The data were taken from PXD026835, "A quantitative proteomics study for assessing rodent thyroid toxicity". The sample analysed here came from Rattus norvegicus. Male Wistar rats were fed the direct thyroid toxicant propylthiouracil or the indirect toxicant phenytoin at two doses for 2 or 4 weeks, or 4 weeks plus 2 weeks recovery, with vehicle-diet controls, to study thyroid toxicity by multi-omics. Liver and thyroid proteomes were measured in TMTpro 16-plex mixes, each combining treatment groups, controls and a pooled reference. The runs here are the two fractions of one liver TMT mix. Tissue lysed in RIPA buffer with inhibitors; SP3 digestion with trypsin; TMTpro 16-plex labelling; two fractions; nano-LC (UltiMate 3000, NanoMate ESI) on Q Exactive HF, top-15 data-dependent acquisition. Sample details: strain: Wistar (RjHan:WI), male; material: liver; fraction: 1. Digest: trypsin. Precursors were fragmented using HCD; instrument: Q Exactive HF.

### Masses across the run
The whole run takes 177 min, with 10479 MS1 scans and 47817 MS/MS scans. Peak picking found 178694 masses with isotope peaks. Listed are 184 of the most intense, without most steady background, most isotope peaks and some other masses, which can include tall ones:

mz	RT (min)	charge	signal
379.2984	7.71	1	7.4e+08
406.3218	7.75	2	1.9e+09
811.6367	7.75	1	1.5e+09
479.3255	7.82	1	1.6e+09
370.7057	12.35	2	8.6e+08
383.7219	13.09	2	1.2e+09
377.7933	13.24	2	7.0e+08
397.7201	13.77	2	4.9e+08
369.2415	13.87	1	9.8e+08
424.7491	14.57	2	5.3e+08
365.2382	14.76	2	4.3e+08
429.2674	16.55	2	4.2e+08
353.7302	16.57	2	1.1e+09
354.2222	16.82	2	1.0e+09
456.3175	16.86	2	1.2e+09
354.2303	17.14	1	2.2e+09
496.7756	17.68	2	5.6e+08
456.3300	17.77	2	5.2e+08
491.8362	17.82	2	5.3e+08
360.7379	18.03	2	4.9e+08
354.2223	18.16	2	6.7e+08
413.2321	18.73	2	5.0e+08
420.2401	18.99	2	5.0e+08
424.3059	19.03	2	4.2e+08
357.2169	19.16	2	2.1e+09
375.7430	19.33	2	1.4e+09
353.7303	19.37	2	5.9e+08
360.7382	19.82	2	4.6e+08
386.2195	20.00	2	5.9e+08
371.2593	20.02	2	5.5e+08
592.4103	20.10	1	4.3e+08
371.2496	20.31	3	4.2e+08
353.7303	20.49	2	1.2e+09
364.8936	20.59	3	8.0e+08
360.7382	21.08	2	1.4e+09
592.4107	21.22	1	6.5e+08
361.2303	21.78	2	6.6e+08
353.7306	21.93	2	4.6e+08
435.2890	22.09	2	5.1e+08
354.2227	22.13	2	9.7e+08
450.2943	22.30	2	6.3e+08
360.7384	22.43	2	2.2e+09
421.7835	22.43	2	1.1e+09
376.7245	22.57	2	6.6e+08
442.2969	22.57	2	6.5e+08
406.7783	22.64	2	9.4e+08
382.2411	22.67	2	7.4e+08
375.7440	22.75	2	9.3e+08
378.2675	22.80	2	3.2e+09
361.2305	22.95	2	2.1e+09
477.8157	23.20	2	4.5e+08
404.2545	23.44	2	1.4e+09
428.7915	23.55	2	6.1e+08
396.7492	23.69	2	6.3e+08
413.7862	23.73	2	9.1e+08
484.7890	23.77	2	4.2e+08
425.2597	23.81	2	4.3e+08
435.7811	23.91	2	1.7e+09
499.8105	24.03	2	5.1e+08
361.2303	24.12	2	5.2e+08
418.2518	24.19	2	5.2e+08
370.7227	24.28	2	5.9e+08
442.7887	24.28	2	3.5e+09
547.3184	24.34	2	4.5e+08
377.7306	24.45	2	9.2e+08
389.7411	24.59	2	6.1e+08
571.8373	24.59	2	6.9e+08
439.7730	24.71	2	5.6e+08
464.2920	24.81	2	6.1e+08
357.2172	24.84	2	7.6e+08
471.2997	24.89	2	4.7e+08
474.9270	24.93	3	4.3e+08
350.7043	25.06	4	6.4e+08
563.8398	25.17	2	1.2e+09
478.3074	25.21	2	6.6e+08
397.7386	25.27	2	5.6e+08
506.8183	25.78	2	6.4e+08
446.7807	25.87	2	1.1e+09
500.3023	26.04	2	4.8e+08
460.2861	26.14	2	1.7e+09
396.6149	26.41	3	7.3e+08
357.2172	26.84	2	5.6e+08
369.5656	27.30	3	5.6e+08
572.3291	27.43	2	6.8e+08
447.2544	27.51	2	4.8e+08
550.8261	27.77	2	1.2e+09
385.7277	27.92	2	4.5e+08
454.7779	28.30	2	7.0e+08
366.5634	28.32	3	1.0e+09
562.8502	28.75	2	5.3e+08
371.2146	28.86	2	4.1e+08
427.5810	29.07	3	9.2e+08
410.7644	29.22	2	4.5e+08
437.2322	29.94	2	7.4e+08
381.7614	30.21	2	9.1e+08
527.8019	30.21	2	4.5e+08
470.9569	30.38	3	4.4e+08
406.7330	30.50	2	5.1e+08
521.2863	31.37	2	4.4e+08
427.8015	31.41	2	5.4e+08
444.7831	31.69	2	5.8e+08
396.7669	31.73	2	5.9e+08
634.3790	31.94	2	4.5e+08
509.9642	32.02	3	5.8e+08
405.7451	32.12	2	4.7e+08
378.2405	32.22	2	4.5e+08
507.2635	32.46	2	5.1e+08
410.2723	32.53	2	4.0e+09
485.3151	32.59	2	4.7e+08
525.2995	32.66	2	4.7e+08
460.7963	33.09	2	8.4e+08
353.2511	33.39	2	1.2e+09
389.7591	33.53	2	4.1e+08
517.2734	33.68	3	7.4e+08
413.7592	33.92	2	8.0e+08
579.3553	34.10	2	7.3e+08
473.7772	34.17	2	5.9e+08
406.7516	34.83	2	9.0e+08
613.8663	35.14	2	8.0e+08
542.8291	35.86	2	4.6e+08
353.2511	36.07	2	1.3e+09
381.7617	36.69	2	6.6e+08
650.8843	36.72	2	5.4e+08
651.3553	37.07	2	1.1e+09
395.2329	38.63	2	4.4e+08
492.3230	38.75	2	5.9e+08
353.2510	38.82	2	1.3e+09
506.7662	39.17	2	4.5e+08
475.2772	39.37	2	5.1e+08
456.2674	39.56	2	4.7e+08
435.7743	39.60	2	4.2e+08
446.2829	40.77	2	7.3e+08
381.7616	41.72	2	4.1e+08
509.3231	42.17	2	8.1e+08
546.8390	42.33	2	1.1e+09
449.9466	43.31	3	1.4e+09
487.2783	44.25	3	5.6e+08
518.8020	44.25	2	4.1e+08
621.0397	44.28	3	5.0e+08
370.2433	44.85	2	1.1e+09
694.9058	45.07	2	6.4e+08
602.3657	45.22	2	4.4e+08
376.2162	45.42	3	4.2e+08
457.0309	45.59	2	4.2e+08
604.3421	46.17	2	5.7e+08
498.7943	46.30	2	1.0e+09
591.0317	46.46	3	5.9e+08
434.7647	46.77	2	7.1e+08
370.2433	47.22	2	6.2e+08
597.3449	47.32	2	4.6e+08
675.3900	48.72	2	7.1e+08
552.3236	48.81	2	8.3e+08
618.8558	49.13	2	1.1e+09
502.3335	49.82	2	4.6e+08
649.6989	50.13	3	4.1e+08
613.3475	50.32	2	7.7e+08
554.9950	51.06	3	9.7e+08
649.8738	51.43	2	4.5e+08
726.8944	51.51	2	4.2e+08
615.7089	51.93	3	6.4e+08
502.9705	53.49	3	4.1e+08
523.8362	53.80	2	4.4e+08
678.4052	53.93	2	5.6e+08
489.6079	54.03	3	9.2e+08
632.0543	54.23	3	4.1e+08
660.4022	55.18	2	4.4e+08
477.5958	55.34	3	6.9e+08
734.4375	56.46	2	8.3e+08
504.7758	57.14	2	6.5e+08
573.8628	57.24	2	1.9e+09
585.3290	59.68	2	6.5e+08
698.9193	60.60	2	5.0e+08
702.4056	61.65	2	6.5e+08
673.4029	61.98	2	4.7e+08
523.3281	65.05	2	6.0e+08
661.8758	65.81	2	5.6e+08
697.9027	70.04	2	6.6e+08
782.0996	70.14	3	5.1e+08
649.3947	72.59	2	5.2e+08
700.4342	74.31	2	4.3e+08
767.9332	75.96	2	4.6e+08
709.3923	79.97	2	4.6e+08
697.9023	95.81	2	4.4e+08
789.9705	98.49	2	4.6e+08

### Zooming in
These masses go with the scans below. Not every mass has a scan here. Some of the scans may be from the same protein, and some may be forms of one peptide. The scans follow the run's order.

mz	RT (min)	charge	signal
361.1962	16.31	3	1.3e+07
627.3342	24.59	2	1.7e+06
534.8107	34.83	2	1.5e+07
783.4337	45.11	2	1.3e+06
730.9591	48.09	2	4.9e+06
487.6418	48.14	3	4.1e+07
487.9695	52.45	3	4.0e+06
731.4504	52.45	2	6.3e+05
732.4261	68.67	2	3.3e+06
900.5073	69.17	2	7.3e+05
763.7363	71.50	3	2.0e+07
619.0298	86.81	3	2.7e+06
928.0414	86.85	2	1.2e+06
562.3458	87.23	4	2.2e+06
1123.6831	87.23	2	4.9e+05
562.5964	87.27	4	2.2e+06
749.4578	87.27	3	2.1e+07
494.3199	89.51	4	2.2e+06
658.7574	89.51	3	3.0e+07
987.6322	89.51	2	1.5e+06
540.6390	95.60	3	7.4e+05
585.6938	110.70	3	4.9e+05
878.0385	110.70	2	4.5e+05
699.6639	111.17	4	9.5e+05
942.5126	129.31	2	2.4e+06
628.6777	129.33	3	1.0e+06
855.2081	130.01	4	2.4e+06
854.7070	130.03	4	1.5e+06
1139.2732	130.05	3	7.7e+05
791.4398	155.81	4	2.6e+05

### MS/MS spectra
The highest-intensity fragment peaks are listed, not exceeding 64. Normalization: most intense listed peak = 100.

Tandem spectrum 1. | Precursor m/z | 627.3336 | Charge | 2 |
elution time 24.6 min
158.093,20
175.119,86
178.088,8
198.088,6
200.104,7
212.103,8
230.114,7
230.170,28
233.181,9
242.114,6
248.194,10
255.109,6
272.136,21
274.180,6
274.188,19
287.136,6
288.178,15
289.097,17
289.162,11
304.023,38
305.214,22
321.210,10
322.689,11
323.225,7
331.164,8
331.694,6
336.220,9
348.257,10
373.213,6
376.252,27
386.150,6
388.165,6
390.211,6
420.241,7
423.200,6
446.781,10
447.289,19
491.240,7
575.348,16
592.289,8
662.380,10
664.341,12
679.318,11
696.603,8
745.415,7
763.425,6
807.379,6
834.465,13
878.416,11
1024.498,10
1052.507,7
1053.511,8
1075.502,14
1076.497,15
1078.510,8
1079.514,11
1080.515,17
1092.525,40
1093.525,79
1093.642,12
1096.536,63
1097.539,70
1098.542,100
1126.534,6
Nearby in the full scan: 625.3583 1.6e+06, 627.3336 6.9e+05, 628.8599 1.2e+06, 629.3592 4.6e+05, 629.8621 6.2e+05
Explained peaks:
m/z 175.12: y1 +R
m/z 289.16: y2 +N
m/z 491.24: y4 +AM
m/z 592.29: y5 +T
m/z 679.32: y6 +S
m/z 807.38: y7 +Q
m/z 878.42: y8 +A
m/z 376.25: b1 +[TMTpro]-A
m/z 447.29: b2 +A
m/z 575.35: b3 +Q
m/z 662.38: b4 +S
m/z 763.43: b5 +T
m/z 834.47: b6 +A
m/z 158.09: y1-NH3
m/z 272.14: y2-NH3
m/z 745.42: b5-H2O
m/z 348.26: a1
m/z 287.14: internal AQS
m/z 305.21: cleaved tag
Likeliest peptide: [TMTpro]-AAQSTAMNR
Match confidence: 0.99
From: Vesicle-fusing ATPase (Nsf, Q9QUL6)

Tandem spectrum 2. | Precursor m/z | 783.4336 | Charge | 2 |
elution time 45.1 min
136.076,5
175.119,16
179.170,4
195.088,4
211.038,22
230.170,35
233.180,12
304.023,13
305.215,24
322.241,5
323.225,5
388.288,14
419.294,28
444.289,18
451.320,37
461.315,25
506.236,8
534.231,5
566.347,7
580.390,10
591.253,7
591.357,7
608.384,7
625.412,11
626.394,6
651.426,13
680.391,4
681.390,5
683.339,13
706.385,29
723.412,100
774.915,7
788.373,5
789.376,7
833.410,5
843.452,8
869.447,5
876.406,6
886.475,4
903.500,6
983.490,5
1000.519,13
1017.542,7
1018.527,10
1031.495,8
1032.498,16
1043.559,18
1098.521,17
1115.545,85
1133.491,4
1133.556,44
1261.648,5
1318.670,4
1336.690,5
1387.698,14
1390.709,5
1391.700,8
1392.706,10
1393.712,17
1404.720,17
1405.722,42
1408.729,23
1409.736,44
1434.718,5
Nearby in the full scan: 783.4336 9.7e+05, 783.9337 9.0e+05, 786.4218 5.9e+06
Explained peaks:
m/z 451.32: y1 +K[TMTpro]
m/z 566.35: y2 +D
m/z 680.39: y3 +N
m/z 843.45: y4 +Y
m/z 461.32: b1 +[TMTpro]-R
m/z 608.38: b2 +F
m/z 723.41: b3 +D
m/z 886.48: b4 +Y
m/z 1000.52: b5 +N
m/z 1115.55: b6 +D
m/z 591.36: b2-NH3
m/z 706.39: b3-NH3
m/z 869.45: b4-NH3
m/z 983.49: b5-NH3
m/z 1098.52: b6-NH3
m/z 580.39: a2
m/z 774.92: prec-NH3++
m/z 136.08: imm. Y
m/z 305.22: cleaved tag
Likeliest peptide: [TMTpro]-RFDYNDK[TMTpro]
Match confidence: 0.99
From: Cytochrome P450 2E1 (Cyp2e1, P05182)

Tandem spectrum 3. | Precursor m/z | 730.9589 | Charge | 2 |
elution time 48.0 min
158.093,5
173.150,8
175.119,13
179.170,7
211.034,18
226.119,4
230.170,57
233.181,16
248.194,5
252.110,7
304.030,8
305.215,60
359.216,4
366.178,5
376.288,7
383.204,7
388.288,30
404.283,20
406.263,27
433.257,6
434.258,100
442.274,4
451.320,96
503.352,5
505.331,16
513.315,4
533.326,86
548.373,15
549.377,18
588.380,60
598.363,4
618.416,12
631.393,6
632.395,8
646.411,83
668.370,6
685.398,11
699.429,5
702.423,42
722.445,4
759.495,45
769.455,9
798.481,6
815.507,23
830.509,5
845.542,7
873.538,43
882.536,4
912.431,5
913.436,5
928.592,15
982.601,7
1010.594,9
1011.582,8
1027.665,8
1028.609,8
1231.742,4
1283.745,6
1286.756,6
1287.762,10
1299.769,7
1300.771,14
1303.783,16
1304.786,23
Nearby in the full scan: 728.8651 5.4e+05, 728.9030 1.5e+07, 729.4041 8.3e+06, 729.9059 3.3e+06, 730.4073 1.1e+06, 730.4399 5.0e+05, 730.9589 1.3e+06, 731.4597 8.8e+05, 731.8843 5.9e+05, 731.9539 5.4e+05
Explained peaks:
m/z 451.32: y1 +K[TMTpro]
m/z 588.38: y2 +H
m/z 702.42: y3 +N
m/z 815.51: y4 +L
m/z 928.59: y5 +L
m/z 1027.67: y6 +V
m/z 434.26: b1 +[TMTpro]-E
m/z 533.33: b2 +V
m/z 646.41: b3 +L
m/z 759.50: b4 +L
m/z 873.54: b5 +N
m/z 1010.59: b6 +H
m/z 685.40: y3-NH3
m/z 798.48: y4-NH3
m/z 406.26: a1
m/z 505.33: a2
m/z 618.42: a3
m/z 845.54: a5
m/z 982.60: a6
m/z 722.45: prec-NH3++
m/z 252.11: internal NH
m/z 305.22: cleaved tag
Likeliest peptide: [TMTpro]-EVLLNHK[TMTpro]
Match confidence: 0.99
From: Cytochrome P450 2E1 (Cyp2e1, P05182)

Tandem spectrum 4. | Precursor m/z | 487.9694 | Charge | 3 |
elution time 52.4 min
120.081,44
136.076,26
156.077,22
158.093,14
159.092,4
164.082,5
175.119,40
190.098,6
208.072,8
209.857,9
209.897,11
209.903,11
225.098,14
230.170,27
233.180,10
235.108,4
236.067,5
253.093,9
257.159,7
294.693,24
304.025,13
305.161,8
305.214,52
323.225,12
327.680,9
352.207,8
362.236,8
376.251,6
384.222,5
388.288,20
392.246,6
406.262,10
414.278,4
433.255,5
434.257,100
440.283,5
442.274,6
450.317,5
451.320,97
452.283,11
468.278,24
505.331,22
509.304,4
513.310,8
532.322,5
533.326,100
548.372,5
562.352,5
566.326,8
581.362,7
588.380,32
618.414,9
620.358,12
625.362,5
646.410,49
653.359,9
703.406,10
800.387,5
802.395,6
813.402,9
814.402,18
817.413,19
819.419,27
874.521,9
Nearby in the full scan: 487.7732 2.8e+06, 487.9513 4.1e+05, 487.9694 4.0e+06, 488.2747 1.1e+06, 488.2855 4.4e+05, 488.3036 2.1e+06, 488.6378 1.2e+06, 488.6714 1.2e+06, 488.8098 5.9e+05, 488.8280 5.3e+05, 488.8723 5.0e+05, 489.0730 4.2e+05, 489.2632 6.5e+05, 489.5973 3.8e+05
Relative to scan 3, the neutral mass is about 0.98 Da heavier. Shared peaks include that scan's b1, b2, b3, y1 and y2. Shifted by that mass: that scan's b5 to 874.52, y3 to 703.41.
Explained peaks:
m/z 451.32: y1 +K[TMTpro]
m/z 588.38: y2 +H
m/z 294.69: y2++
m/z 703.41: y3 +N[Deamidated]
m/z 352.21: y3++
m/z 434.26: b1 +[TMTpro]-E
m/z 533.33: b2 +V
m/z 646.41: b3 +L
m/z 874.52: b5 +LN[Deamidated]
m/z 406.26: a1
m/z 505.33: a2
m/z 618.41: a3
m/z 225.10: internal N[Deamidated]H-CO
m/z 253.09: internal N[Deamidated]H
m/z 305.21: cleaved tag
Likeliest peptide: [TMTpro]-EVLLN[Deamidated]HK[TMTpro]
Match confidence: 0.99
From: Cytochrome P450 2E1 (Cyp2e1, P05182)

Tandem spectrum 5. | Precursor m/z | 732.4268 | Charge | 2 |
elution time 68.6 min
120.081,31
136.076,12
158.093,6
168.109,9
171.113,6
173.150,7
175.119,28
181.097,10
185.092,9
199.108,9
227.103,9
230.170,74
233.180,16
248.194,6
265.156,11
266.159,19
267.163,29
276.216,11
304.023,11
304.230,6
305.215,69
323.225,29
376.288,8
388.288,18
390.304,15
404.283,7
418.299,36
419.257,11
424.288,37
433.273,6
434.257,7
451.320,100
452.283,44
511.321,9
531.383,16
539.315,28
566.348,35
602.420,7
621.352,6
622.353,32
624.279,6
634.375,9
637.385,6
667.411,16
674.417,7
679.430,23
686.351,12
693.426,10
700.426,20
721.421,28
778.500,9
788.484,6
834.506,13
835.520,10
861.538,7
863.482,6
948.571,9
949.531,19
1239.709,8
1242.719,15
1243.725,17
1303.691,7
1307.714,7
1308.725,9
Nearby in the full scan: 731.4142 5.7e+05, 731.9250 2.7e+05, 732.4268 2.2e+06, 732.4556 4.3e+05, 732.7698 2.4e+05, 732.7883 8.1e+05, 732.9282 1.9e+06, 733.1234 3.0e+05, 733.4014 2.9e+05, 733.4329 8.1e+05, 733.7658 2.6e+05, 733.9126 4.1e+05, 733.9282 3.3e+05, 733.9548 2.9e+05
Explained peaks:
m/z 451.32: y1 +K[TMTpro]
m/z 566.35: y2 +D
m/z 679.43: y3 +I
m/z 778.50: y4 +V
m/z 452.28: b1 +[TMTpro]-F
m/z 539.32: b2 +S
m/z 686.35: b3 +M[Oxidation]
m/z 861.54: y5-CH4SO
m/z 948.57: y6-CH4SO
m/z 622.35: b3-CH4SO
m/z 721.42: b4-CH4SO
m/z 834.51: b5-CH4SO
m/z 949.53: b6-CH4SO
m/z 424.29: a1
m/z 511.32: a2
m/z 700.43: prec-CH4SO++
m/z 120.08: imm. F
m/z 305.22: cleaved tag
Likeliest peptide: [TMTpro]-FSM[Oxidation]VIDK[TMTpro]
Match confidence: 0.99
From: Peroxiredoxin-5, mitochondrial (Prdx5, Q9R063)

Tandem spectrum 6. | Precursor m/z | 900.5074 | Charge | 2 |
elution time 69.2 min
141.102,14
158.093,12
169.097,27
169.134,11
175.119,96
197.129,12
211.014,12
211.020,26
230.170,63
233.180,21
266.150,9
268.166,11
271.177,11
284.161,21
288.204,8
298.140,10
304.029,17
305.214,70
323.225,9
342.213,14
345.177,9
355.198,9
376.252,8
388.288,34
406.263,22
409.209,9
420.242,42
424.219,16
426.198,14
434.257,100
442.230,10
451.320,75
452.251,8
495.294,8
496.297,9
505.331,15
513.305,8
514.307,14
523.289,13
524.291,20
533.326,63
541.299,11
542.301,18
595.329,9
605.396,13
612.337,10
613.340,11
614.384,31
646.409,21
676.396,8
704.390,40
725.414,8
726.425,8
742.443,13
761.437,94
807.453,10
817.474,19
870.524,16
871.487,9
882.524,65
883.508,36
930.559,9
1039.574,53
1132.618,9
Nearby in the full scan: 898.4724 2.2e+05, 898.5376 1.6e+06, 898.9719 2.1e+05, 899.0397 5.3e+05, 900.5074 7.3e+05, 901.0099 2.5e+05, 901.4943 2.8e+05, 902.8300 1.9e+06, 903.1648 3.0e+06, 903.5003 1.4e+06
Explained peaks:
m/z 451.32: y1 +K[TMTpro]
m/z 614.38: y2 +Y
m/z 742.44: y3 +Q
m/z 871.49: y4 +E
m/z 1039.57: y6 +PA
m/z 434.26: b1 +[TMTpro]-E
m/z 533.33: b2 +V
m/z 646.41: b3 +L
m/z 761.44: b4 +D
m/z 725.41: y3-NH3
m/z 406.26: a1
m/z 505.33: a2
m/z 298.14: internal PAE
m/z 426.20: internal PAEQ
m/z 305.21: cleaved tag
Likeliest peptide: [TMTpro]-EVLDPAEQYK[TMTpro]
Match confidence: 0.99
From: Caspase-6 (Casp6, Q6AZ23)

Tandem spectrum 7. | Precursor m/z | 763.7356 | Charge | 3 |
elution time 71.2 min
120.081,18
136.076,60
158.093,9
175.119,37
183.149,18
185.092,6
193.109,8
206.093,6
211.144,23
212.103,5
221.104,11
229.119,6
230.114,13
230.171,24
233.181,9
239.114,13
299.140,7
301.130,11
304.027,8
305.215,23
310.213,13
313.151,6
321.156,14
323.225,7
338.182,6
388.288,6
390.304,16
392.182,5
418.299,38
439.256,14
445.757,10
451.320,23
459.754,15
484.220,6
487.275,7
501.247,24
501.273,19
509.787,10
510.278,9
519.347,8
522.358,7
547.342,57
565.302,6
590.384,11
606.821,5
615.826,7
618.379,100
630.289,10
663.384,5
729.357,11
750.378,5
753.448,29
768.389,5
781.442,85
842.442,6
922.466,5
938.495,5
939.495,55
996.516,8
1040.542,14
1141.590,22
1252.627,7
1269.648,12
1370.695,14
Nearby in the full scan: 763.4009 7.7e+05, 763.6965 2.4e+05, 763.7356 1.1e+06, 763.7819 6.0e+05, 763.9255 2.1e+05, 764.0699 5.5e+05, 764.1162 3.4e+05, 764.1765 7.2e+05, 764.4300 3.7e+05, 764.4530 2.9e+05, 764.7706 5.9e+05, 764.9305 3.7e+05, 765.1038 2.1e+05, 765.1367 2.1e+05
Explained peaks: no ion series assigned
Likeliest peptide: no confident match

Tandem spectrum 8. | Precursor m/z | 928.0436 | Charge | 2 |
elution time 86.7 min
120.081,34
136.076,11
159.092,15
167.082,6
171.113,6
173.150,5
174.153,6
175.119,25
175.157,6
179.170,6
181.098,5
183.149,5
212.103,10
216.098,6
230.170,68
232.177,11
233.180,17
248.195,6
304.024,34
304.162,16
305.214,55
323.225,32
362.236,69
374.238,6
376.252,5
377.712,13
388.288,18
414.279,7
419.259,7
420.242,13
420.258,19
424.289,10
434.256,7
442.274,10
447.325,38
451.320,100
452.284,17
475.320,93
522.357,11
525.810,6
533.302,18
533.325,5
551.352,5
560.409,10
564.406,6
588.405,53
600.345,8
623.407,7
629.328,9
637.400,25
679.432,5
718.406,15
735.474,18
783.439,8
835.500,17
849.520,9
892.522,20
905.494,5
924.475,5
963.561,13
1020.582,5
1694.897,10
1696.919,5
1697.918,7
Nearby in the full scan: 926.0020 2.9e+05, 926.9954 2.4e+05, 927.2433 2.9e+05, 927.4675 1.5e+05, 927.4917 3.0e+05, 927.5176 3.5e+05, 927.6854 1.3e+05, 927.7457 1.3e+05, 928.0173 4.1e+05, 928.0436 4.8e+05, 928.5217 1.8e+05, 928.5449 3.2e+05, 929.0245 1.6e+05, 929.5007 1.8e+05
Explained peaks:
m/z 451.32: y1 +K[TMTpro]
m/z 637.40: y2 +W
m/z 835.50: y4 +PT
m/z 892.52: y5 +G
m/z 362.24: b1 +[TMTpro]-G
m/z 475.32: b2 +I
m/z 588.41: b3 +I
m/z 735.47: b4 +F
m/z 849.52: b5 +N
m/z 963.56: b6 +N
m/z 1020.58: b7 +G
m/z 447.33: a2
m/z 560.41: a3
m/z 120.08: imm. F
m/z 159.09: imm. W
m/z 305.21: cleaved tag
Likeliest peptide: [TMTpro]-GIIFNNGPTWK[TMTpro]
Match confidence: 0.99
From: Cytochrome P450 2E1 (Cyp2e1, P05182)

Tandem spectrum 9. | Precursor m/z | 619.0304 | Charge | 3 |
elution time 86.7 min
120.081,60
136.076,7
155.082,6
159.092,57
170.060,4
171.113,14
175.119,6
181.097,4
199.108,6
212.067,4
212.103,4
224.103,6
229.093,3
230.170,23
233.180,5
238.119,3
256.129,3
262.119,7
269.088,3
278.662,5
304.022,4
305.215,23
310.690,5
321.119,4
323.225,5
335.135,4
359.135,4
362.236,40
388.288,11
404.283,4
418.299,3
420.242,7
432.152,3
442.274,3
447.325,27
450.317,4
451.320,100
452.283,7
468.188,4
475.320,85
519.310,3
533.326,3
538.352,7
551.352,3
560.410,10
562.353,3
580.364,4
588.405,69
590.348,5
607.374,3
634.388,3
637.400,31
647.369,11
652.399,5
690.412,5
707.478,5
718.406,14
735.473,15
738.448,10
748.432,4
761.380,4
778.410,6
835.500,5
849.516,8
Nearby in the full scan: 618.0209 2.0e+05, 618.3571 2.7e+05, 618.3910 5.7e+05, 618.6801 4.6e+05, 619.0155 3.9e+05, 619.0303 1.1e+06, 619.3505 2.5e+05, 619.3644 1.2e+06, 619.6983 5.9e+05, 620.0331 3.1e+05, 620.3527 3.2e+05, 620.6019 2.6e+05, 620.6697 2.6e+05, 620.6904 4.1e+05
Same neutral mass as scan 8, at another charge and at about the same time. Recurring here: scan 8's b1, b2, b3, b4, b5, y1, y2 and y4.
Explained peaks:
m/z 451.32: y1 +K[TMTpro]
m/z 637.40: y2 +W
m/z 738.45: y3 +T
m/z 835.50: y4 +P
m/z 362.24: b1 +[TMTpro]-G
m/z 475.32: b2 +I
m/z 588.41: b3 +I
m/z 735.47: b4 +F
m/z 849.52: b5 +N
m/z 310.69: y2-NH3++
m/z 447.33: a2
m/z 560.41: a3
m/z 707.48: a4
m/z 155.08: internal GP
m/z 171.11: internal PT-CO
m/z 181.10: internal PT-H2O
m/z 199.11: internal PT
m/z 229.09: internal NN
m/z 238.12: internal GPT-H2O
m/z 256.13: internal GPT
m/z 262.12: internal FN
m/z 120.08: imm. F
m/z 159.09: imm. W
m/z 305.22: cleaved tag
Likeliest peptide: [TMTpro]-GIIFNNGPTWK[TMTpro]
Match confidence: 0.99
From: Cytochrome P450 2E1 (Cyp2e1, P05182)

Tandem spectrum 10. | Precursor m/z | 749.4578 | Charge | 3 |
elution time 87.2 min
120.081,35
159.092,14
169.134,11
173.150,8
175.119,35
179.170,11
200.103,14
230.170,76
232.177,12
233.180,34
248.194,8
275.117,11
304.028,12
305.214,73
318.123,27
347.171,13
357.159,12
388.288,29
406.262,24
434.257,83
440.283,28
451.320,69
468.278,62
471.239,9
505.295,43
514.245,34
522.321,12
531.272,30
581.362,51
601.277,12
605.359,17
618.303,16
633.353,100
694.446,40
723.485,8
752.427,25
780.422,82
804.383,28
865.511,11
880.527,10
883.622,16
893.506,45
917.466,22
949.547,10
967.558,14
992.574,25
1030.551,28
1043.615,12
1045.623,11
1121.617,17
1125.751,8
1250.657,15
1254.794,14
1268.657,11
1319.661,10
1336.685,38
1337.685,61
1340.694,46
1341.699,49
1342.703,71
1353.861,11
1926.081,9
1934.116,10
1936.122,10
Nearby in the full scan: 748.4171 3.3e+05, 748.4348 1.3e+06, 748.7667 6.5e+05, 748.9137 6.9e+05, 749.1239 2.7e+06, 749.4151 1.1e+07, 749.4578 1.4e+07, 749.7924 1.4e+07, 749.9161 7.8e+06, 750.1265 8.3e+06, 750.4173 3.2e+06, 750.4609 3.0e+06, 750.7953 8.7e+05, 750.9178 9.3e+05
Explained peaks:
m/z 451.32: y1 +K[TMTpro]
m/z 883.62: y2 +K[TMTpro]
m/z 1125.75: y4 +EL
m/z 1254.79: y5 +E
m/z 1353.86: y6 +V
m/z 434.26: b1 +[TMTpro]-E
m/z 505.30: b2 +A
m/z 633.35: b3 +Q
m/z 780.42: b4 +F
m/z 893.51: b5 +L
m/z 992.57: b6 +V
m/z 1121.62: b7 +E
m/z 1250.66: b8 +E
m/z 406.26: a1
m/z 605.36: a3
m/z 752.43: a4
m/z 865.51: a5
m/z 347.17: internal AQF
m/z 120.08: imm. F
m/z 305.21: cleaved tag
Likeliest peptide: [TMTpro]-EAQFLVEELK[TMTpro]K[TMTpro]
Match confidence: 0.99
From: Cytochrome P450 2E1 (Cyp2e1, P05182)
Looks chimeric with: [TMTpro]-YIIWSPVC[Carbamidomethyl]R (2+, m/z 749.42): y1 175.12, y4 531.27, b2 581.36, y5 618.30, b3 694.45, y6 804.38, b4 880.53, y7 917.47, b5 967.56, y8 1030.55

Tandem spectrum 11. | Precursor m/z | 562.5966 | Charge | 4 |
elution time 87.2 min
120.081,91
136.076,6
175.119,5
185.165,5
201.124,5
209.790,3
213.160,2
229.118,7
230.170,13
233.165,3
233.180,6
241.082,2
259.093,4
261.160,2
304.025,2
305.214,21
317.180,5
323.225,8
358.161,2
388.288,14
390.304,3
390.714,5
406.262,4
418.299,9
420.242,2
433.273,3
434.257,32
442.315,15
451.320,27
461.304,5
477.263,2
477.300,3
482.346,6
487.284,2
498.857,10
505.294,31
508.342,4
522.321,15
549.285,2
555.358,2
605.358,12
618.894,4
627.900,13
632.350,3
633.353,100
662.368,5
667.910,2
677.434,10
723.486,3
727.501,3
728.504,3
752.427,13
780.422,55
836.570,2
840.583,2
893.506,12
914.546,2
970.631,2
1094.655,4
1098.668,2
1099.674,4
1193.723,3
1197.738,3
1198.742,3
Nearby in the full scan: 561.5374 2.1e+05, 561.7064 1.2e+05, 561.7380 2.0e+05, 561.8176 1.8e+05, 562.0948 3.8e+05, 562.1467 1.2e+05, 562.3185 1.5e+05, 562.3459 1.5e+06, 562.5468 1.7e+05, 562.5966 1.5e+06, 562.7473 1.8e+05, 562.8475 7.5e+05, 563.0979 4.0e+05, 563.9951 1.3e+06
Explained peaks:
m/z 451.32: y1 +K[TMTpro]
m/z 442.32: y2++ +K[TMTpro]
m/z 498.86: y3++ +L
m/z 627.90: y5++ +EE
m/z 677.43: y6++ +V
m/z 434.26: b1 +[TMTpro]-E
m/z 505.29: b2 +A
m/z 633.35: b3 +Q
m/z 780.42: b4 +F
m/z 893.51: b5 +L
m/z 618.89: y5-H2O++
m/z 487.28: b2-H2O
m/z 406.26: a1
m/z 477.30: a2
m/z 605.36: a3
m/z 752.43: a4
m/z 185.17: internal LV-CO
m/z 201.12: internal VE-CO
m/z 213.16: internal LV
m/z 229.12: internal VE
m/z 233.17: internal FL-CO
m/z 241.08: internal EE-H2O
m/z 259.09: internal EE
m/z 261.16: internal FL
m/z 358.16: internal VEE
m/z 120.08: imm. F
m/z 305.21: cleaved tag
Likeliest peptide: [TMTpro]-EAQFLVEELK[TMTpro]K[TMTpro] at M+1
Match confidence: 0.99
From: Cytochrome P450 2E1 (Cyp2e1, P05182)

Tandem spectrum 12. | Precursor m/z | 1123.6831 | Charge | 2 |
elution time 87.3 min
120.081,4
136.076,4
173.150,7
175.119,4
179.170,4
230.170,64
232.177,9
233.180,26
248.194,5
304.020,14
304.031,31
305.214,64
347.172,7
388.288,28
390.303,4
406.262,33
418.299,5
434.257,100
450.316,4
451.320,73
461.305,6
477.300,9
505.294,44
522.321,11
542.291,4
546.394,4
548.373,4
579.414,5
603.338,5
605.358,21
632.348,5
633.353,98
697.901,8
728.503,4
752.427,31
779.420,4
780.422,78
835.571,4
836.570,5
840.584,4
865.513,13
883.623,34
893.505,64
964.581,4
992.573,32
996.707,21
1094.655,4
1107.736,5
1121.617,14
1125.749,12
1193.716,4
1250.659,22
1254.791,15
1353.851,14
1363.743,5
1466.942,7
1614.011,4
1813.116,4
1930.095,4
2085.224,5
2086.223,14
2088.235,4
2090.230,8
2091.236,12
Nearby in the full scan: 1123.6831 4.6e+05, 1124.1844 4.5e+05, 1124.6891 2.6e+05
Same neutral mass as scan 10, at another charge and at about the same time. The peaks in common include that scan's b6, b7, b8, y1, y2, y4, y5 and y6.
Explained peaks:
m/z 451.32: y1 +K[TMTpro]
m/z 883.62: y2 +K[TMTpro]
m/z 996.71: y3 +L
m/z 1125.75: y4 +E
m/z 1254.79: y5 +E
m/z 1353.85: y6 +V
m/z 1466.94: y7 +L
m/z 1614.01: y8 +F
m/z 1813.12: y10 +AQ
m/z 434.26: b1 +[TMTpro]-E
m/z 505.29: b2 +A
m/z 633.35: b3 +Q
m/z 780.42: b4 +F
m/z 893.51: b5 +L
m/z 992.57: b6 +V
m/z 1121.62: b7 +E
m/z 1250.66: b8 +E
m/z 1363.74: b9 +L
m/z 1107.74: y4-H2O
m/z 406.26: a1
m/z 477.30: a2
m/z 605.36: a3
m/z 752.43: a4
m/z 865.51: a5
m/z 964.58: a6
m/z 347.17: internal AQF
m/z 546.39: internal LK[TMTpro]
m/z 120.08: imm. F
m/z 305.21: cleaved tag
Likeliest peptide: [TMTpro]-EAQFLVEELK[TMTpro]K[TMTpro]
Match confidence: 0.99
From: Cytochrome P450 2E1 (Cyp2e1, P05182)

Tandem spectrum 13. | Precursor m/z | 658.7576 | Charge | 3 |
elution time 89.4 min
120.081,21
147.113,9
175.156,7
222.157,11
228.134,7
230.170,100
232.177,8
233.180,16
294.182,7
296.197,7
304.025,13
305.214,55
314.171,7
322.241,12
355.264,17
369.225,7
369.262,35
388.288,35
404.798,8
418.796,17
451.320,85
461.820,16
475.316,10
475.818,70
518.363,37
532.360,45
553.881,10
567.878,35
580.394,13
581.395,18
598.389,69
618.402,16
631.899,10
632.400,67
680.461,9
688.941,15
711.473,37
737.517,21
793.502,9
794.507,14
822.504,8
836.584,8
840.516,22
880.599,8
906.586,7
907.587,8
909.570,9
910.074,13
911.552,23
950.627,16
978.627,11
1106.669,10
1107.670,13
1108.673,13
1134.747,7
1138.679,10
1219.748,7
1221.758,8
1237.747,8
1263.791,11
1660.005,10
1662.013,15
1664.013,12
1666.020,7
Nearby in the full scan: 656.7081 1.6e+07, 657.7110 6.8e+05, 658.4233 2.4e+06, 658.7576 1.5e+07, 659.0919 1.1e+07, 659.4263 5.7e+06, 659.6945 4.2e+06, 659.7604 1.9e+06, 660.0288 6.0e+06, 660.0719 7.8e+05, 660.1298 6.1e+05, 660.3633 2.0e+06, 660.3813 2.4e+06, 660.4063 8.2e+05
Explained peaks:
m/z 451.32: y1 +K[TMTpro]
m/z 598.39: y2 +F
m/z 711.47: y3 +L
m/z 840.52: y4 +E
m/z 911.55: y5 +A
m/z 1138.68: y7 +NL
m/z 1237.75: y8 +V
m/z 737.52: b1 +[TMTpro]-K[TMTpro]
m/z 369.26: b1++
m/z 836.58: b2 +V
m/z 418.80: b2++
m/z 950.63: b3 +N
m/z 475.82: b3++
m/z 532.36: b4++ +L
m/z 1134.75: b5 +A
m/z 567.88: b5++
m/z 1263.79: b6 +E
m/z 632.40: b6++
m/z 688.94: b7++ +L
m/z 822.50: y4-H2O
m/z 228.13: internal NL
m/z 314.17: internal LAE
m/z 120.08: imm. F
m/z 305.21: cleaved tag
Likeliest peptide: [TMTpro]-K[TMTpro]VNLAELFK[TMTpro]
Match confidence: 0.99
From: Peroxiredoxin-5, mitochondrial (Prdx5, Q9R063)

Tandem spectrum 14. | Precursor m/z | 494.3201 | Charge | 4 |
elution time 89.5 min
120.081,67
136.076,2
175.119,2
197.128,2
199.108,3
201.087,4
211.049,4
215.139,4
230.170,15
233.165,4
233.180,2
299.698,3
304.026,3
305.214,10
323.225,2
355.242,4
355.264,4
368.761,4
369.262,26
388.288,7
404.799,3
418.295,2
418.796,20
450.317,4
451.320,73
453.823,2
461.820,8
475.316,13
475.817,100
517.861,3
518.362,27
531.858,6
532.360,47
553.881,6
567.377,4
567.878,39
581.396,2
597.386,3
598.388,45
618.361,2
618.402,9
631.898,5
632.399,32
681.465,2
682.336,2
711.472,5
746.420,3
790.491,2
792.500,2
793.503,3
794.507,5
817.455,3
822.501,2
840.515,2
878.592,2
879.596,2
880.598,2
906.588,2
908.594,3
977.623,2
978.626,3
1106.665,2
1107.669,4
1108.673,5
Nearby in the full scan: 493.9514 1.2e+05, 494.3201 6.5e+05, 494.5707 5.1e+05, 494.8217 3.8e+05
The same neutral mass as scan 13, in a different charge state and at about the same time. The peaks in common include scan 13's b3++, b4++, b5++, b6++, y1, y2, y3 and y4.
Explained peaks:
m/z 451.32: y1 +K[TMTpro]
m/z 598.39: y2 +F
m/z 299.70: y2++
m/z 711.47: y3 +L
m/z 840.52: y4 +E
m/z 369.26: b1++ +[TMTpro]-K[TMTpro]
m/z 418.80: b2++ +V
m/z 475.82: b3++ +N
m/z 532.36: b4++ +L
m/z 567.88: b5++ +A
m/z 632.40: b6++ +E
m/z 822.50: y4-H2O
m/z 201.09: internal AE
m/z 120.08: imm. F
m/z 305.21: cleaved tag
Likeliest peptide: [TMTpro]-K[TMTpro]VNLAELFK[TMTpro]
Match confidence: 0.99
From: Peroxiredoxin-5, mitochondrial (Prdx5, Q9R063)

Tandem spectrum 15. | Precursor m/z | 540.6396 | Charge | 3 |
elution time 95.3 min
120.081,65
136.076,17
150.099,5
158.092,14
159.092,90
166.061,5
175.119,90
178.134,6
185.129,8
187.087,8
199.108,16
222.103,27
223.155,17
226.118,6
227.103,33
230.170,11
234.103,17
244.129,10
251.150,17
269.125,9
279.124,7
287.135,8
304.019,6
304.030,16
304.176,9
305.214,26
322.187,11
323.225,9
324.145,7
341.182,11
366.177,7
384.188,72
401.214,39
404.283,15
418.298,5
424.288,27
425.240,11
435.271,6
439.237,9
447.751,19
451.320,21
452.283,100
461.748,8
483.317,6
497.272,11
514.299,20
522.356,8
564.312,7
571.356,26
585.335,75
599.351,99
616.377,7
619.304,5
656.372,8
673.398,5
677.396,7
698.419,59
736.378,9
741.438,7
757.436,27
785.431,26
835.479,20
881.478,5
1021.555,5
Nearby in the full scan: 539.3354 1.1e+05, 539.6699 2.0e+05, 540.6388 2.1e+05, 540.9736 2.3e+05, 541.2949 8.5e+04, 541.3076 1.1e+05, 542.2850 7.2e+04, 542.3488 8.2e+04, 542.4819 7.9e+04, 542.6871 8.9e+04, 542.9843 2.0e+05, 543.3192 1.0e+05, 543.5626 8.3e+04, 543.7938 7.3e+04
Explained peaks:
m/z 175.12: y1 +R
m/z 401.21: y3 +PE
m/z 514.30: y4 +L
m/z 585.34: y5 +A
m/z 698.42: y6 +L
m/z 835.48: y7 +H
m/z 1021.56: y8 +W
m/z 452.28: b1 +[TMTpro]-F
m/z 599.35: b2 +F
m/z 785.43: b3 +W
m/z 461.75: b4++ +H
m/z 158.09: y1-NH3
m/z 287.14: y2-NH3
m/z 384.19: y3-NH3
m/z 497.27: y4-NH3
m/z 424.29: a1
m/z 571.36: a2
m/z 757.44: a3
m/z 185.13: internal LA
m/z 199.11: internal PE-CO
m/z 223.16: internal HL-CO
m/z 227.10: internal PE
m/z 251.15: internal HL
m/z 322.19: internal HLA
m/z 324.15: internal WH
m/z 435.27: internal HLAL
m/z 120.08: imm. F
m/z 159.09: imm. W
m/z 305.21: cleaved tag
Likeliest peptide: [TMTpro]-FFWHLALPER
Match confidence: 0.99
From: Caspase-6 (Casp6, Q6AZ23)

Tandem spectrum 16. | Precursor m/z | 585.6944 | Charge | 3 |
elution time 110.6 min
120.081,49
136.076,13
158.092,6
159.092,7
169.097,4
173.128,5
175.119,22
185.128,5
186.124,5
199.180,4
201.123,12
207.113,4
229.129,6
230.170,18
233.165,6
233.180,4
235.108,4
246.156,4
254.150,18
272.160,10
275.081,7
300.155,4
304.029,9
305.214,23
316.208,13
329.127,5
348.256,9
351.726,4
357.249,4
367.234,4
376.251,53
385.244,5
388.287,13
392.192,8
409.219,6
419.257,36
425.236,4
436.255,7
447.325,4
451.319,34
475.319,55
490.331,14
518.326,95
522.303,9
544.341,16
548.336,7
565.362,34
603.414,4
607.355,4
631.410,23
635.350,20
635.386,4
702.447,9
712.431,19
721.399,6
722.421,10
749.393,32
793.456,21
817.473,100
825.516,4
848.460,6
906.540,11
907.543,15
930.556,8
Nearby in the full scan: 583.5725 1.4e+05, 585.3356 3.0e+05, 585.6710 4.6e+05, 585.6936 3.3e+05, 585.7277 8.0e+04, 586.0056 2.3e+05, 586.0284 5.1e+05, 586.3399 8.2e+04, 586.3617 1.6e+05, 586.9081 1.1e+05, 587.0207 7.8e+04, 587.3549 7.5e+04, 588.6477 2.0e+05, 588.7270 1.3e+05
Explained peaks:
m/z 451.32: y1 +K[TMTpro]
m/z 565.36: y2 +N
m/z 712.43: y3 +F
m/z 825.52: y4 +L
m/z 419.26: b1 +[TMTpro]-N
m/z 518.33: b2 +V
m/z 631.41: b3 +I
m/z 702.45: b4 +A
m/z 817.47: b5 +D
m/z 930.56: b6 +I
m/z 548.34: y2-NH3
m/z 490.33: a2
m/z 603.41: a3
m/z 185.13: internal IA
m/z 300.16: internal IAD
m/z 120.08: imm. F
m/z 305.21: cleaved tag
Likeliest peptide: [TMTpro]-NVIADILFNK[TMTpro]
Match confidence: 0.99
From: Cytochrome P450 2E1 (Cyp2e1, P05182)

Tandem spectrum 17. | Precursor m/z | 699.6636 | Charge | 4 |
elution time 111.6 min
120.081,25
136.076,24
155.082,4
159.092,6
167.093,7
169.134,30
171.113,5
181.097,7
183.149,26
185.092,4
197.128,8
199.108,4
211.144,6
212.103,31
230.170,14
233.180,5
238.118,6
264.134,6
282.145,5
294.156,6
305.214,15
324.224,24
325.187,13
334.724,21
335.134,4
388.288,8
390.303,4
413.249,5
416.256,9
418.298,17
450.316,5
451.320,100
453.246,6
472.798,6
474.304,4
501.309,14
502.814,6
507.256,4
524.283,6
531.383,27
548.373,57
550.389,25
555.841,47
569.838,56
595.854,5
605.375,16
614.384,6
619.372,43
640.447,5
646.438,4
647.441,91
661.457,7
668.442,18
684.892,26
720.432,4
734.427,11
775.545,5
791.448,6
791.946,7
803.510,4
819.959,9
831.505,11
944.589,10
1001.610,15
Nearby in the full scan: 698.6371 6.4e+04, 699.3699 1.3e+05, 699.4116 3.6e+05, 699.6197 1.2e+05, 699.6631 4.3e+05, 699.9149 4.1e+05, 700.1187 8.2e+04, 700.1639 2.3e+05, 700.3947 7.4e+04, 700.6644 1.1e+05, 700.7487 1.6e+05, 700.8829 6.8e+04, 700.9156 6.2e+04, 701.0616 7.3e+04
Explained peaks: no ion series assigned
Likeliest peptide: no confident match

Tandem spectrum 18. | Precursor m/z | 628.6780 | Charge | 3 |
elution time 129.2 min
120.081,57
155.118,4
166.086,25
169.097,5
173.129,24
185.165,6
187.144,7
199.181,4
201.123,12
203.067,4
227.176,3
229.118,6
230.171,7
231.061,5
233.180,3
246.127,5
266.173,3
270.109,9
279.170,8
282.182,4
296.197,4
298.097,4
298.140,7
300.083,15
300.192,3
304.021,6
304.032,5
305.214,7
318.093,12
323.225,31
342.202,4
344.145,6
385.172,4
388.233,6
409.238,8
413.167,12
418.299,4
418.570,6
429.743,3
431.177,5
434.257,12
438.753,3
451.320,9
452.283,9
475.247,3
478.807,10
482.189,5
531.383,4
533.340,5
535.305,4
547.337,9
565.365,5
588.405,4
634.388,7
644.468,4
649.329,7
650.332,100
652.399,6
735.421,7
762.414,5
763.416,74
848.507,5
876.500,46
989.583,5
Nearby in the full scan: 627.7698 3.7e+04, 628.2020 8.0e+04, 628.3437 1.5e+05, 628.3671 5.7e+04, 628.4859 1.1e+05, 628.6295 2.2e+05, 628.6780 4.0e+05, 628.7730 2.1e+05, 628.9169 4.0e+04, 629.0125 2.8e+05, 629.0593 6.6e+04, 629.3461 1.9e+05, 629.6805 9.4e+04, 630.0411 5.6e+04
Explained peaks:
m/z 166.09: y1 +F
m/z 279.17: y2 +L
m/z 434.26: b1 +[TMTpro]-E
m/z 535.31: b2 +T
m/z 650.33: b3 +D
m/z 763.42: b4 +L
m/z 876.50: b5 +L
m/z 989.58: b6 +L
m/z 735.42: a4
m/z 848.51: a5
m/z 173.13: internal SL-CO
m/z 199.18: internal LL-CO
m/z 201.12: internal SL
m/z 203.07: internal DS
m/z 227.18: internal LL
m/z 229.12: internal DL
m/z 231.06: internal DD
m/z 282.18: internal SLV-H2O
m/z 300.08: internal DDS-H2O
m/z 300.19: internal SLV
m/z 318.09: internal DDS
m/z 342.20: internal DLL
m/z 344.15: internal LDD
m/z 431.18: internal LDDS
m/z 120.08: imm. F
m/z 305.21: cleaved tag
Likeliest peptide: [TMTpro]-ETDLLLDDSLVSLF
Match confidence: 0.99
From: Peroxiredoxin-5, mitochondrial (Prdx5, Q9R063)

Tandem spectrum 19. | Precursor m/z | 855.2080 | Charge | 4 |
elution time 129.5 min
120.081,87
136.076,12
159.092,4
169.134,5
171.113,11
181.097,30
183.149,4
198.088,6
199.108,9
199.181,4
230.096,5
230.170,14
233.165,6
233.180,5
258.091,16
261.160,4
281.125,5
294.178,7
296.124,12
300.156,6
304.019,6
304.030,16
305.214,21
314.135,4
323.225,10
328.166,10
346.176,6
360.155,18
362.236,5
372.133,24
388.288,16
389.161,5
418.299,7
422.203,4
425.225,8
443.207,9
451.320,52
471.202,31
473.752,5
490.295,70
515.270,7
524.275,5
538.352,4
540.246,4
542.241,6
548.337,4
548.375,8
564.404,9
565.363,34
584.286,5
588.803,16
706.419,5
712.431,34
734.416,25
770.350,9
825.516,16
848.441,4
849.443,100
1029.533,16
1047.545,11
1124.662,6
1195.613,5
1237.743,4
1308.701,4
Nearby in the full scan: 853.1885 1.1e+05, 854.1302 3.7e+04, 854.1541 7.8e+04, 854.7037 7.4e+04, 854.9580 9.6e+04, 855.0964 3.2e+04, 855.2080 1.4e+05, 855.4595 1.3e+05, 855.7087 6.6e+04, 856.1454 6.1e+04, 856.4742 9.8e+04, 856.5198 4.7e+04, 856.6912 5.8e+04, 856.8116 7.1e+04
Explained peaks:
m/z 451.32: y1 +K[TMTpro]
m/z 565.36: y2 +N
m/z 712.43: y3 +F
m/z 825.52: y4 +L
m/z 1124.66: y7 +ADI
m/z 1237.74: y8 +I
m/z 362.24: b1 +[TMTpro]-G
m/z 490.30: b2 +Q
m/z 734.42: b4 +PF
m/z 849.44: b5 +D
m/z 1047.55: b7 +PT
m/z 548.34: y2-NH3
m/z 1029.53: b7-H2O
m/z 706.42: a4
m/z 171.11: internal IG
m/z 181.10: internal PT-H2O
m/z 199.11: internal PT
m/z 230.10: internal PC[Carbamidomethyl]-CO
m/z 233.17: internal FL-CO
m/z 258.09: internal PC[Carbamidomethyl]
m/z 261.16: internal FL
m/z 296.12: internal DPT-H2O
m/z 300.16: internal IAD
m/z 314.14: internal DPT
m/z 328.17: internal PTF-H2O
m/z 346.18: internal PTF
m/z 360.16: internal PFD
m/z 372.13: internal PC[Carbamidomethyl]N
m/z 471.20: internal PC[Carbamidomethyl]NV
m/z 584.29: internal PC[Carbamidomethyl]NVI
m/z 120.08: imm. F
m/z 305.21: cleaved tag
Likeliest peptide: [TMTpro]-GQPFDPTFLIGC[Carbamidomethyl]APC[Carbamidomethyl]NVIADILFNK[TMTpro] at M+2
Match confidence: 0.90
From: Cytochrome P450 2E1 (Cyp2e1, P05182)

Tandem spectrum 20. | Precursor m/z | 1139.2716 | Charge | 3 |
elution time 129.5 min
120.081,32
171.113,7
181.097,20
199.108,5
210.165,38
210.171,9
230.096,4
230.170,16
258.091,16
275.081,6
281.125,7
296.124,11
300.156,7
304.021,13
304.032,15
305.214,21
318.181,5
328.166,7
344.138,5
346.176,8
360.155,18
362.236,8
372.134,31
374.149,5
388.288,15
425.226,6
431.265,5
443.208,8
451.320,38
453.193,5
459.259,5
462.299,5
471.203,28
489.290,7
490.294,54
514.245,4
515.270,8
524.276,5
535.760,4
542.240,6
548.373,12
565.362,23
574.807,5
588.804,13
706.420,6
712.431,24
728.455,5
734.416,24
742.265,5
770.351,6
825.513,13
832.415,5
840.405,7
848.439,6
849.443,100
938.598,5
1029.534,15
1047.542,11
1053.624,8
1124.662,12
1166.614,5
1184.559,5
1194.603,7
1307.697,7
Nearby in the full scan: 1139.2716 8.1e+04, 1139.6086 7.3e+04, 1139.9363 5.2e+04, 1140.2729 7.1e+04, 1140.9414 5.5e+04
Compared with scan 16, this peptide measures about 1660.73 Da heavier. Shared peaks include that scan's y1, y2, y3 and y4.
Explained peaks:
m/z 451.32: y1 +K[TMTpro]
m/z 565.36: y2 +N
m/z 712.43: y3 +F
m/z 825.51: y4 +L
m/z 938.60: y5 +I
m/z 1053.62: y6 +D
m/z 1124.66: y7 +A
m/z 362.24: b1 +[TMTpro]-G
m/z 490.29: b2 +Q
m/z 734.42: b4 +PF
m/z 849.44: b5 +D
m/z 1047.54: b7 +PT
m/z 1194.60: b8 +F
m/z 1307.70: b9 +L
m/z 832.42: b5-NH3
m/z 1029.53: b7-H2O
m/z 462.30: a2
m/z 706.42: a4
m/z 1166.61: a8
m/z 171.11: internal IG
m/z 181.10: internal PT-H2O
m/z 199.11: internal PT
m/z 230.10: internal PC[Carbamidomethyl]-CO
m/z 258.09: internal PC[Carbamidomethyl]
m/z 275.08: internal C[Carbamidomethyl]N
m/z 300.16: internal IAD
m/z 328.17: internal PTF-H2O
m/z 346.18: internal PTF
m/z 360.16: internal PFD
m/z 372.13: internal PC[Carbamidomethyl]N
m/z 374.15: internal C[Carbamidomethyl]NV
m/z 431.27: internal FLIG
m/z 459.26: internal PTFL
m/z 471.20: internal PC[Carbamidomethyl]NV
m/z 120.08: imm. F
m/z 305.21: cleaved tag
Likeliest peptide: [TMTpro]-GQPFDPTFLIGC[Carbamidomethyl]APC[Carbamidomethyl]NVIADILFNK[TMTpro]
Match confidence: 0.99
From: Cytochrome P450 2E1 (Cyp2e1, P05182)

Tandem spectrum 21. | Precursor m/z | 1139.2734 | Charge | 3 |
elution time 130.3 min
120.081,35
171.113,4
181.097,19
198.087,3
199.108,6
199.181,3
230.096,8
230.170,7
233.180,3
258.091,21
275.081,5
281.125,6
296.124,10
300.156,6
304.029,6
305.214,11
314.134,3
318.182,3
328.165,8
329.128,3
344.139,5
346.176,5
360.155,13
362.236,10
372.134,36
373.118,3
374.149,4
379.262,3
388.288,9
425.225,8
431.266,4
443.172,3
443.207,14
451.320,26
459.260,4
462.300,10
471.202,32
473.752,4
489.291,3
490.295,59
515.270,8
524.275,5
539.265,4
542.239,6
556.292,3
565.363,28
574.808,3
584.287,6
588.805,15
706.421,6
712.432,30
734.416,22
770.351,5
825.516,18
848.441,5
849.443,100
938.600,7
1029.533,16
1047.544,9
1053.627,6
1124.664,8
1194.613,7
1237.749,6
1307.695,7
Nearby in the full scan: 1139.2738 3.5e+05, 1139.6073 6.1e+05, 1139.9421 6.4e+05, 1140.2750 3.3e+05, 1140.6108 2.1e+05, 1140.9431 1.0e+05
Same precursor as scan 20. Recurring here: scan 20's b9, y1, y2, y3, y4, y5, y6 and y7.
Explained peaks:
m/z 451.32: y1 +K[TMTpro]
m/z 565.36: y2 +N
m/z 712.43: y3 +F
m/z 825.52: y4 +L
m/z 938.60: y5 +I
m/z 1053.63: y6 +D
m/z 1124.66: y7 +A
m/z 1237.75: y8 +I
m/z 362.24: b1 +[TMTpro]-G
m/z 490.30: b2 +Q
m/z 734.42: b4 +PF
m/z 849.44: b5 +D
m/z 1047.54: b7 +PT
m/z 1194.61: b8 +F
m/z 1307.70: b9 +L
m/z 1029.53: b7-H2O
m/z 462.30: a2
m/z 706.42: a4
m/z 171.11: internal IG
m/z 181.10: internal PT-H2O
m/z 199.11: internal PT
m/z 230.10: internal PC[Carbamidomethyl]-CO
m/z 258.09: internal PC[Carbamidomethyl]
m/z 275.08: internal C[Carbamidomethyl]N
m/z 296.12: internal DPT-H2O
m/z 300.16: internal IAD
m/z 314.13: internal DPT
m/z 328.17: internal PTF-H2O
m/z 329.13: internal C[Carbamidomethyl]AP
m/z 346.18: internal PTF
m/z 360.16: internal PFD
m/z 372.13: internal PC[Carbamidomethyl]N
m/z 374.15: internal C[Carbamidomethyl]NV
m/z 431.27: internal FLIG
m/z 443.17: internal APC[Carbamidomethyl]N
m/z 459.26: internal PTFL
m/z 471.20: internal PC[Carbamidomethyl]NV
m/z 584.29: internal PC[Carbamidomethyl]NVI
m/z 120.08: imm. F
m/z 305.21: cleaved tag
Likeliest peptide: [TMTpro]-GQPFDPTFLIGC[Carbamidomethyl]APC[Carbamidomethyl]NVIADILFNK[TMTpro]
Match confidence: 0.99
From: Cytochrome P450 2E1 (Cyp2e1, P05182)

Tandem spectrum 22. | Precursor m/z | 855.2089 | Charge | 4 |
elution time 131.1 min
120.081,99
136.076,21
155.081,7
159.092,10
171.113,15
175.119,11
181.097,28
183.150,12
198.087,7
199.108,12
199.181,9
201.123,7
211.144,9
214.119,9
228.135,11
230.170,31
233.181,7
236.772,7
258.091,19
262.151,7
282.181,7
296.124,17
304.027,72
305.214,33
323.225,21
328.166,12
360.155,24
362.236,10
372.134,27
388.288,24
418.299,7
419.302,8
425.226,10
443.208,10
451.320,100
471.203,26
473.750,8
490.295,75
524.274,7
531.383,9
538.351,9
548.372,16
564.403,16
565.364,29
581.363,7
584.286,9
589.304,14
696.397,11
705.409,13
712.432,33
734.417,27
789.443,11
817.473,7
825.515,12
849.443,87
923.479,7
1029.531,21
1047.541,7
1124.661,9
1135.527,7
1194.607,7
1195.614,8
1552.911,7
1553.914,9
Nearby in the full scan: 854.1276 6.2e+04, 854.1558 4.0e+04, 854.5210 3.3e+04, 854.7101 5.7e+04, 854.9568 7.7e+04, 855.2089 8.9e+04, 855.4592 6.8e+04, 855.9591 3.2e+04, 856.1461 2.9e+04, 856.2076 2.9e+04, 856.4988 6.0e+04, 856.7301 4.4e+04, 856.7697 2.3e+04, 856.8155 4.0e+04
Explained peaks:
m/z 451.32: y1 +K[TMTpro]
m/z 565.36: y2 +N
m/z 712.43: y3 +F
m/z 825.52: y4 +L
m/z 1124.66: y7 +ADI
m/z 362.24: b1 +[TMTpro]-G
m/z 490.30: b2 +Q
m/z 734.42: b4 +PF
m/z 849.44: b5 +D
m/z 1047.54: b7 +PT
m/z 1194.61: b8 +F
m/z 1029.53: b7-H2O
m/z 171.11: internal IG
m/z 181.10: internal PT-H2O
m/z 199.11: internal PT
m/z 214.12: internal NV
m/z 258.09: internal PC[Carbamidomethyl]
m/z 360.16: internal PFD
m/z 372.13: internal PC[Carbamidomethyl]N
m/z 471.20: internal PC[Carbamidomethyl]NV
m/z 584.29: internal PC[Carbamidomethyl]NVI
m/z 120.08: imm. F
m/z 305.21: cleaved tag
m/z 1195.61: b8 isotope
Likeliest peptide: [TMTpro]-GQPFDPTFLIGC[Carbamidomethyl]APC[Carbamidomethyl]NVIADILFNK[TMTpro] at M+2
Match confidence: 0.90
From: Cytochrome P450 2E1 (Cyp2e1, P05182)

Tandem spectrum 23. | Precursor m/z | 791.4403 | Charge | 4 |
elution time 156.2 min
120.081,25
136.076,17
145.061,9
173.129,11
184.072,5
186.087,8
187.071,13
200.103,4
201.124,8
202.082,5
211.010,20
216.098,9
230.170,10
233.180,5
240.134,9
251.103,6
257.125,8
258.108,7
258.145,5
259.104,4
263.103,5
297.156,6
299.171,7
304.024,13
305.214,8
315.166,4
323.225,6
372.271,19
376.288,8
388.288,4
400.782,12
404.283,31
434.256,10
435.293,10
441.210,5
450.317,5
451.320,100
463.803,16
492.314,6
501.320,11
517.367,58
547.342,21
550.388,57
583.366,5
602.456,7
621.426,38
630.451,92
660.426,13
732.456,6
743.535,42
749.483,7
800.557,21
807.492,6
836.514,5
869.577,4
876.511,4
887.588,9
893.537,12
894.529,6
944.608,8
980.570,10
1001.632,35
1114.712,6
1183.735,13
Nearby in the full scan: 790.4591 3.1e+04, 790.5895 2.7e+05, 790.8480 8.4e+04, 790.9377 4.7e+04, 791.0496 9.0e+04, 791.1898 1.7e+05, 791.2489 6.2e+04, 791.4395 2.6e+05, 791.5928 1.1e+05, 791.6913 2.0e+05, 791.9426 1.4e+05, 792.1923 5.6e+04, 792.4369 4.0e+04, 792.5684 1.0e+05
Explained peaks: no ion series assigned
Likeliest peptide: no reliable match

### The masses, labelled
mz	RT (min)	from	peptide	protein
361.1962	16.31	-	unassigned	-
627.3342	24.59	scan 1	[TMTpro]-AAQSTAMNR	Nsf
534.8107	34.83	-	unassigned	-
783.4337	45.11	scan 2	[TMTpro]-RFDYNDK[TMTpro]	Cyp2e1
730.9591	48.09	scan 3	[TMTpro]-EVLLNHK[TMTpro]	Cyp2e1
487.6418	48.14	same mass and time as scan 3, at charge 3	[TMTpro]-EVLLNHK[TMTpro]	Cyp2e1
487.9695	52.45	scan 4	[TMTpro]-EVLLN[Deamidated]HK[TMTpro]	Cyp2e1
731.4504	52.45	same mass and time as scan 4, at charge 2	[TMTpro]-EVLLN[Deamidated]HK[TMTpro]	Cyp2e1
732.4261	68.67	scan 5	[TMTpro]-FSM[Oxidation]VIDK[TMTpro]	Prdx5
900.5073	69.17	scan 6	[TMTpro]-EVLDPAEQYK[TMTpro]	Casp6
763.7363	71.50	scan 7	unassigned	-
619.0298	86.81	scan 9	[TMTpro]-GIIFNNGPTWK[TMTpro]	Cyp2e1
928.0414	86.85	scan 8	[TMTpro]-GIIFNNGPTWK[TMTpro]	Cyp2e1
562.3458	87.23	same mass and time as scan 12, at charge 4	[TMTpro]-EAQFLVEELK[TMTpro]K[TMTpro]	Cyp2e1
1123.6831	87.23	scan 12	[TMTpro]-EAQFLVEELK[TMTpro]K[TMTpro]	Cyp2e1
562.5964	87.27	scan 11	[TMTpro]-EAQFLVEELK[TMTpro]K[TMTpro] at M+1	Cyp2e1
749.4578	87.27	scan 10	[TMTpro]-EAQFLVEELK[TMTpro]K[TMTpro]	Cyp2e1
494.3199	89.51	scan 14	[TMTpro]-K[TMTpro]VNLAELFK[TMTpro]	Prdx5
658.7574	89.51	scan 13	[TMTpro]-K[TMTpro]VNLAELFK[TMTpro]	Prdx5
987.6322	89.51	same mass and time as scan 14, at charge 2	[TMTpro]-K[TMTpro]VNLAELFK[TMTpro]	Prdx5
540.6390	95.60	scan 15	[TMTpro]-FFWHLALPER	Casp6
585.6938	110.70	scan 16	[TMTpro]-NVIADILFNK[TMTpro]	Cyp2e1
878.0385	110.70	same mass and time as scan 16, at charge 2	[TMTpro]-NVIADILFNK[TMTpro]	Cyp2e1
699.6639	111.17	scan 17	unassigned	-
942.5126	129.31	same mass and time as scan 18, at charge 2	[TMTpro]-ETDLLLDDSLVSLF	Prdx5
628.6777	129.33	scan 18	[TMTpro]-ETDLLLDDSLVSLF	Prdx5
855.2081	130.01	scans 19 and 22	[TMTpro]-GQPFDPTFLIGC[Carbamidomethyl]APC[Carbamidomethyl]NVIADILFNK[TMTpro] at M+2	Cyp2e1
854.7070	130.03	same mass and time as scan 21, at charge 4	[TMTpro]-GQPFDPTFLIGC[Carbamidomethyl]APC[Carbamidomethyl]NVIADILFNK[TMTpro]	Cyp2e1
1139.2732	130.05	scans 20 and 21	[TMTpro]-GQPFDPTFLIGC[Carbamidomethyl]APC[Carbamidomethyl]NVIADILFNK[TMTpro]	Cyp2e1
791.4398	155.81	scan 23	unassigned	-

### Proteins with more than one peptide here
- Scans 2, 3, 4, 8, 9, 10, 11, 12, 16, 19, 20, 21 and 22: 6 peptides of Cytochrome P450 2E1 (Cyp2e1, P05182). These scans cover residues 88-94, 113-123, 150-160 and 163-194 of its 493 residues.
- Scans 5, 13, 14 and 18: 3 peptides of Peroxiredoxin-5, mitochondrial (Prdx5, Q9R063). These scans cover residues 74-82, 159-172 and 180-186 of its 213 residues.
- Scans 6 and 15: 2 peptides of Caspase-6 (Casp6, Q6AZ23). These scans cover residues 12-21 and 38-47 of its 277 residues.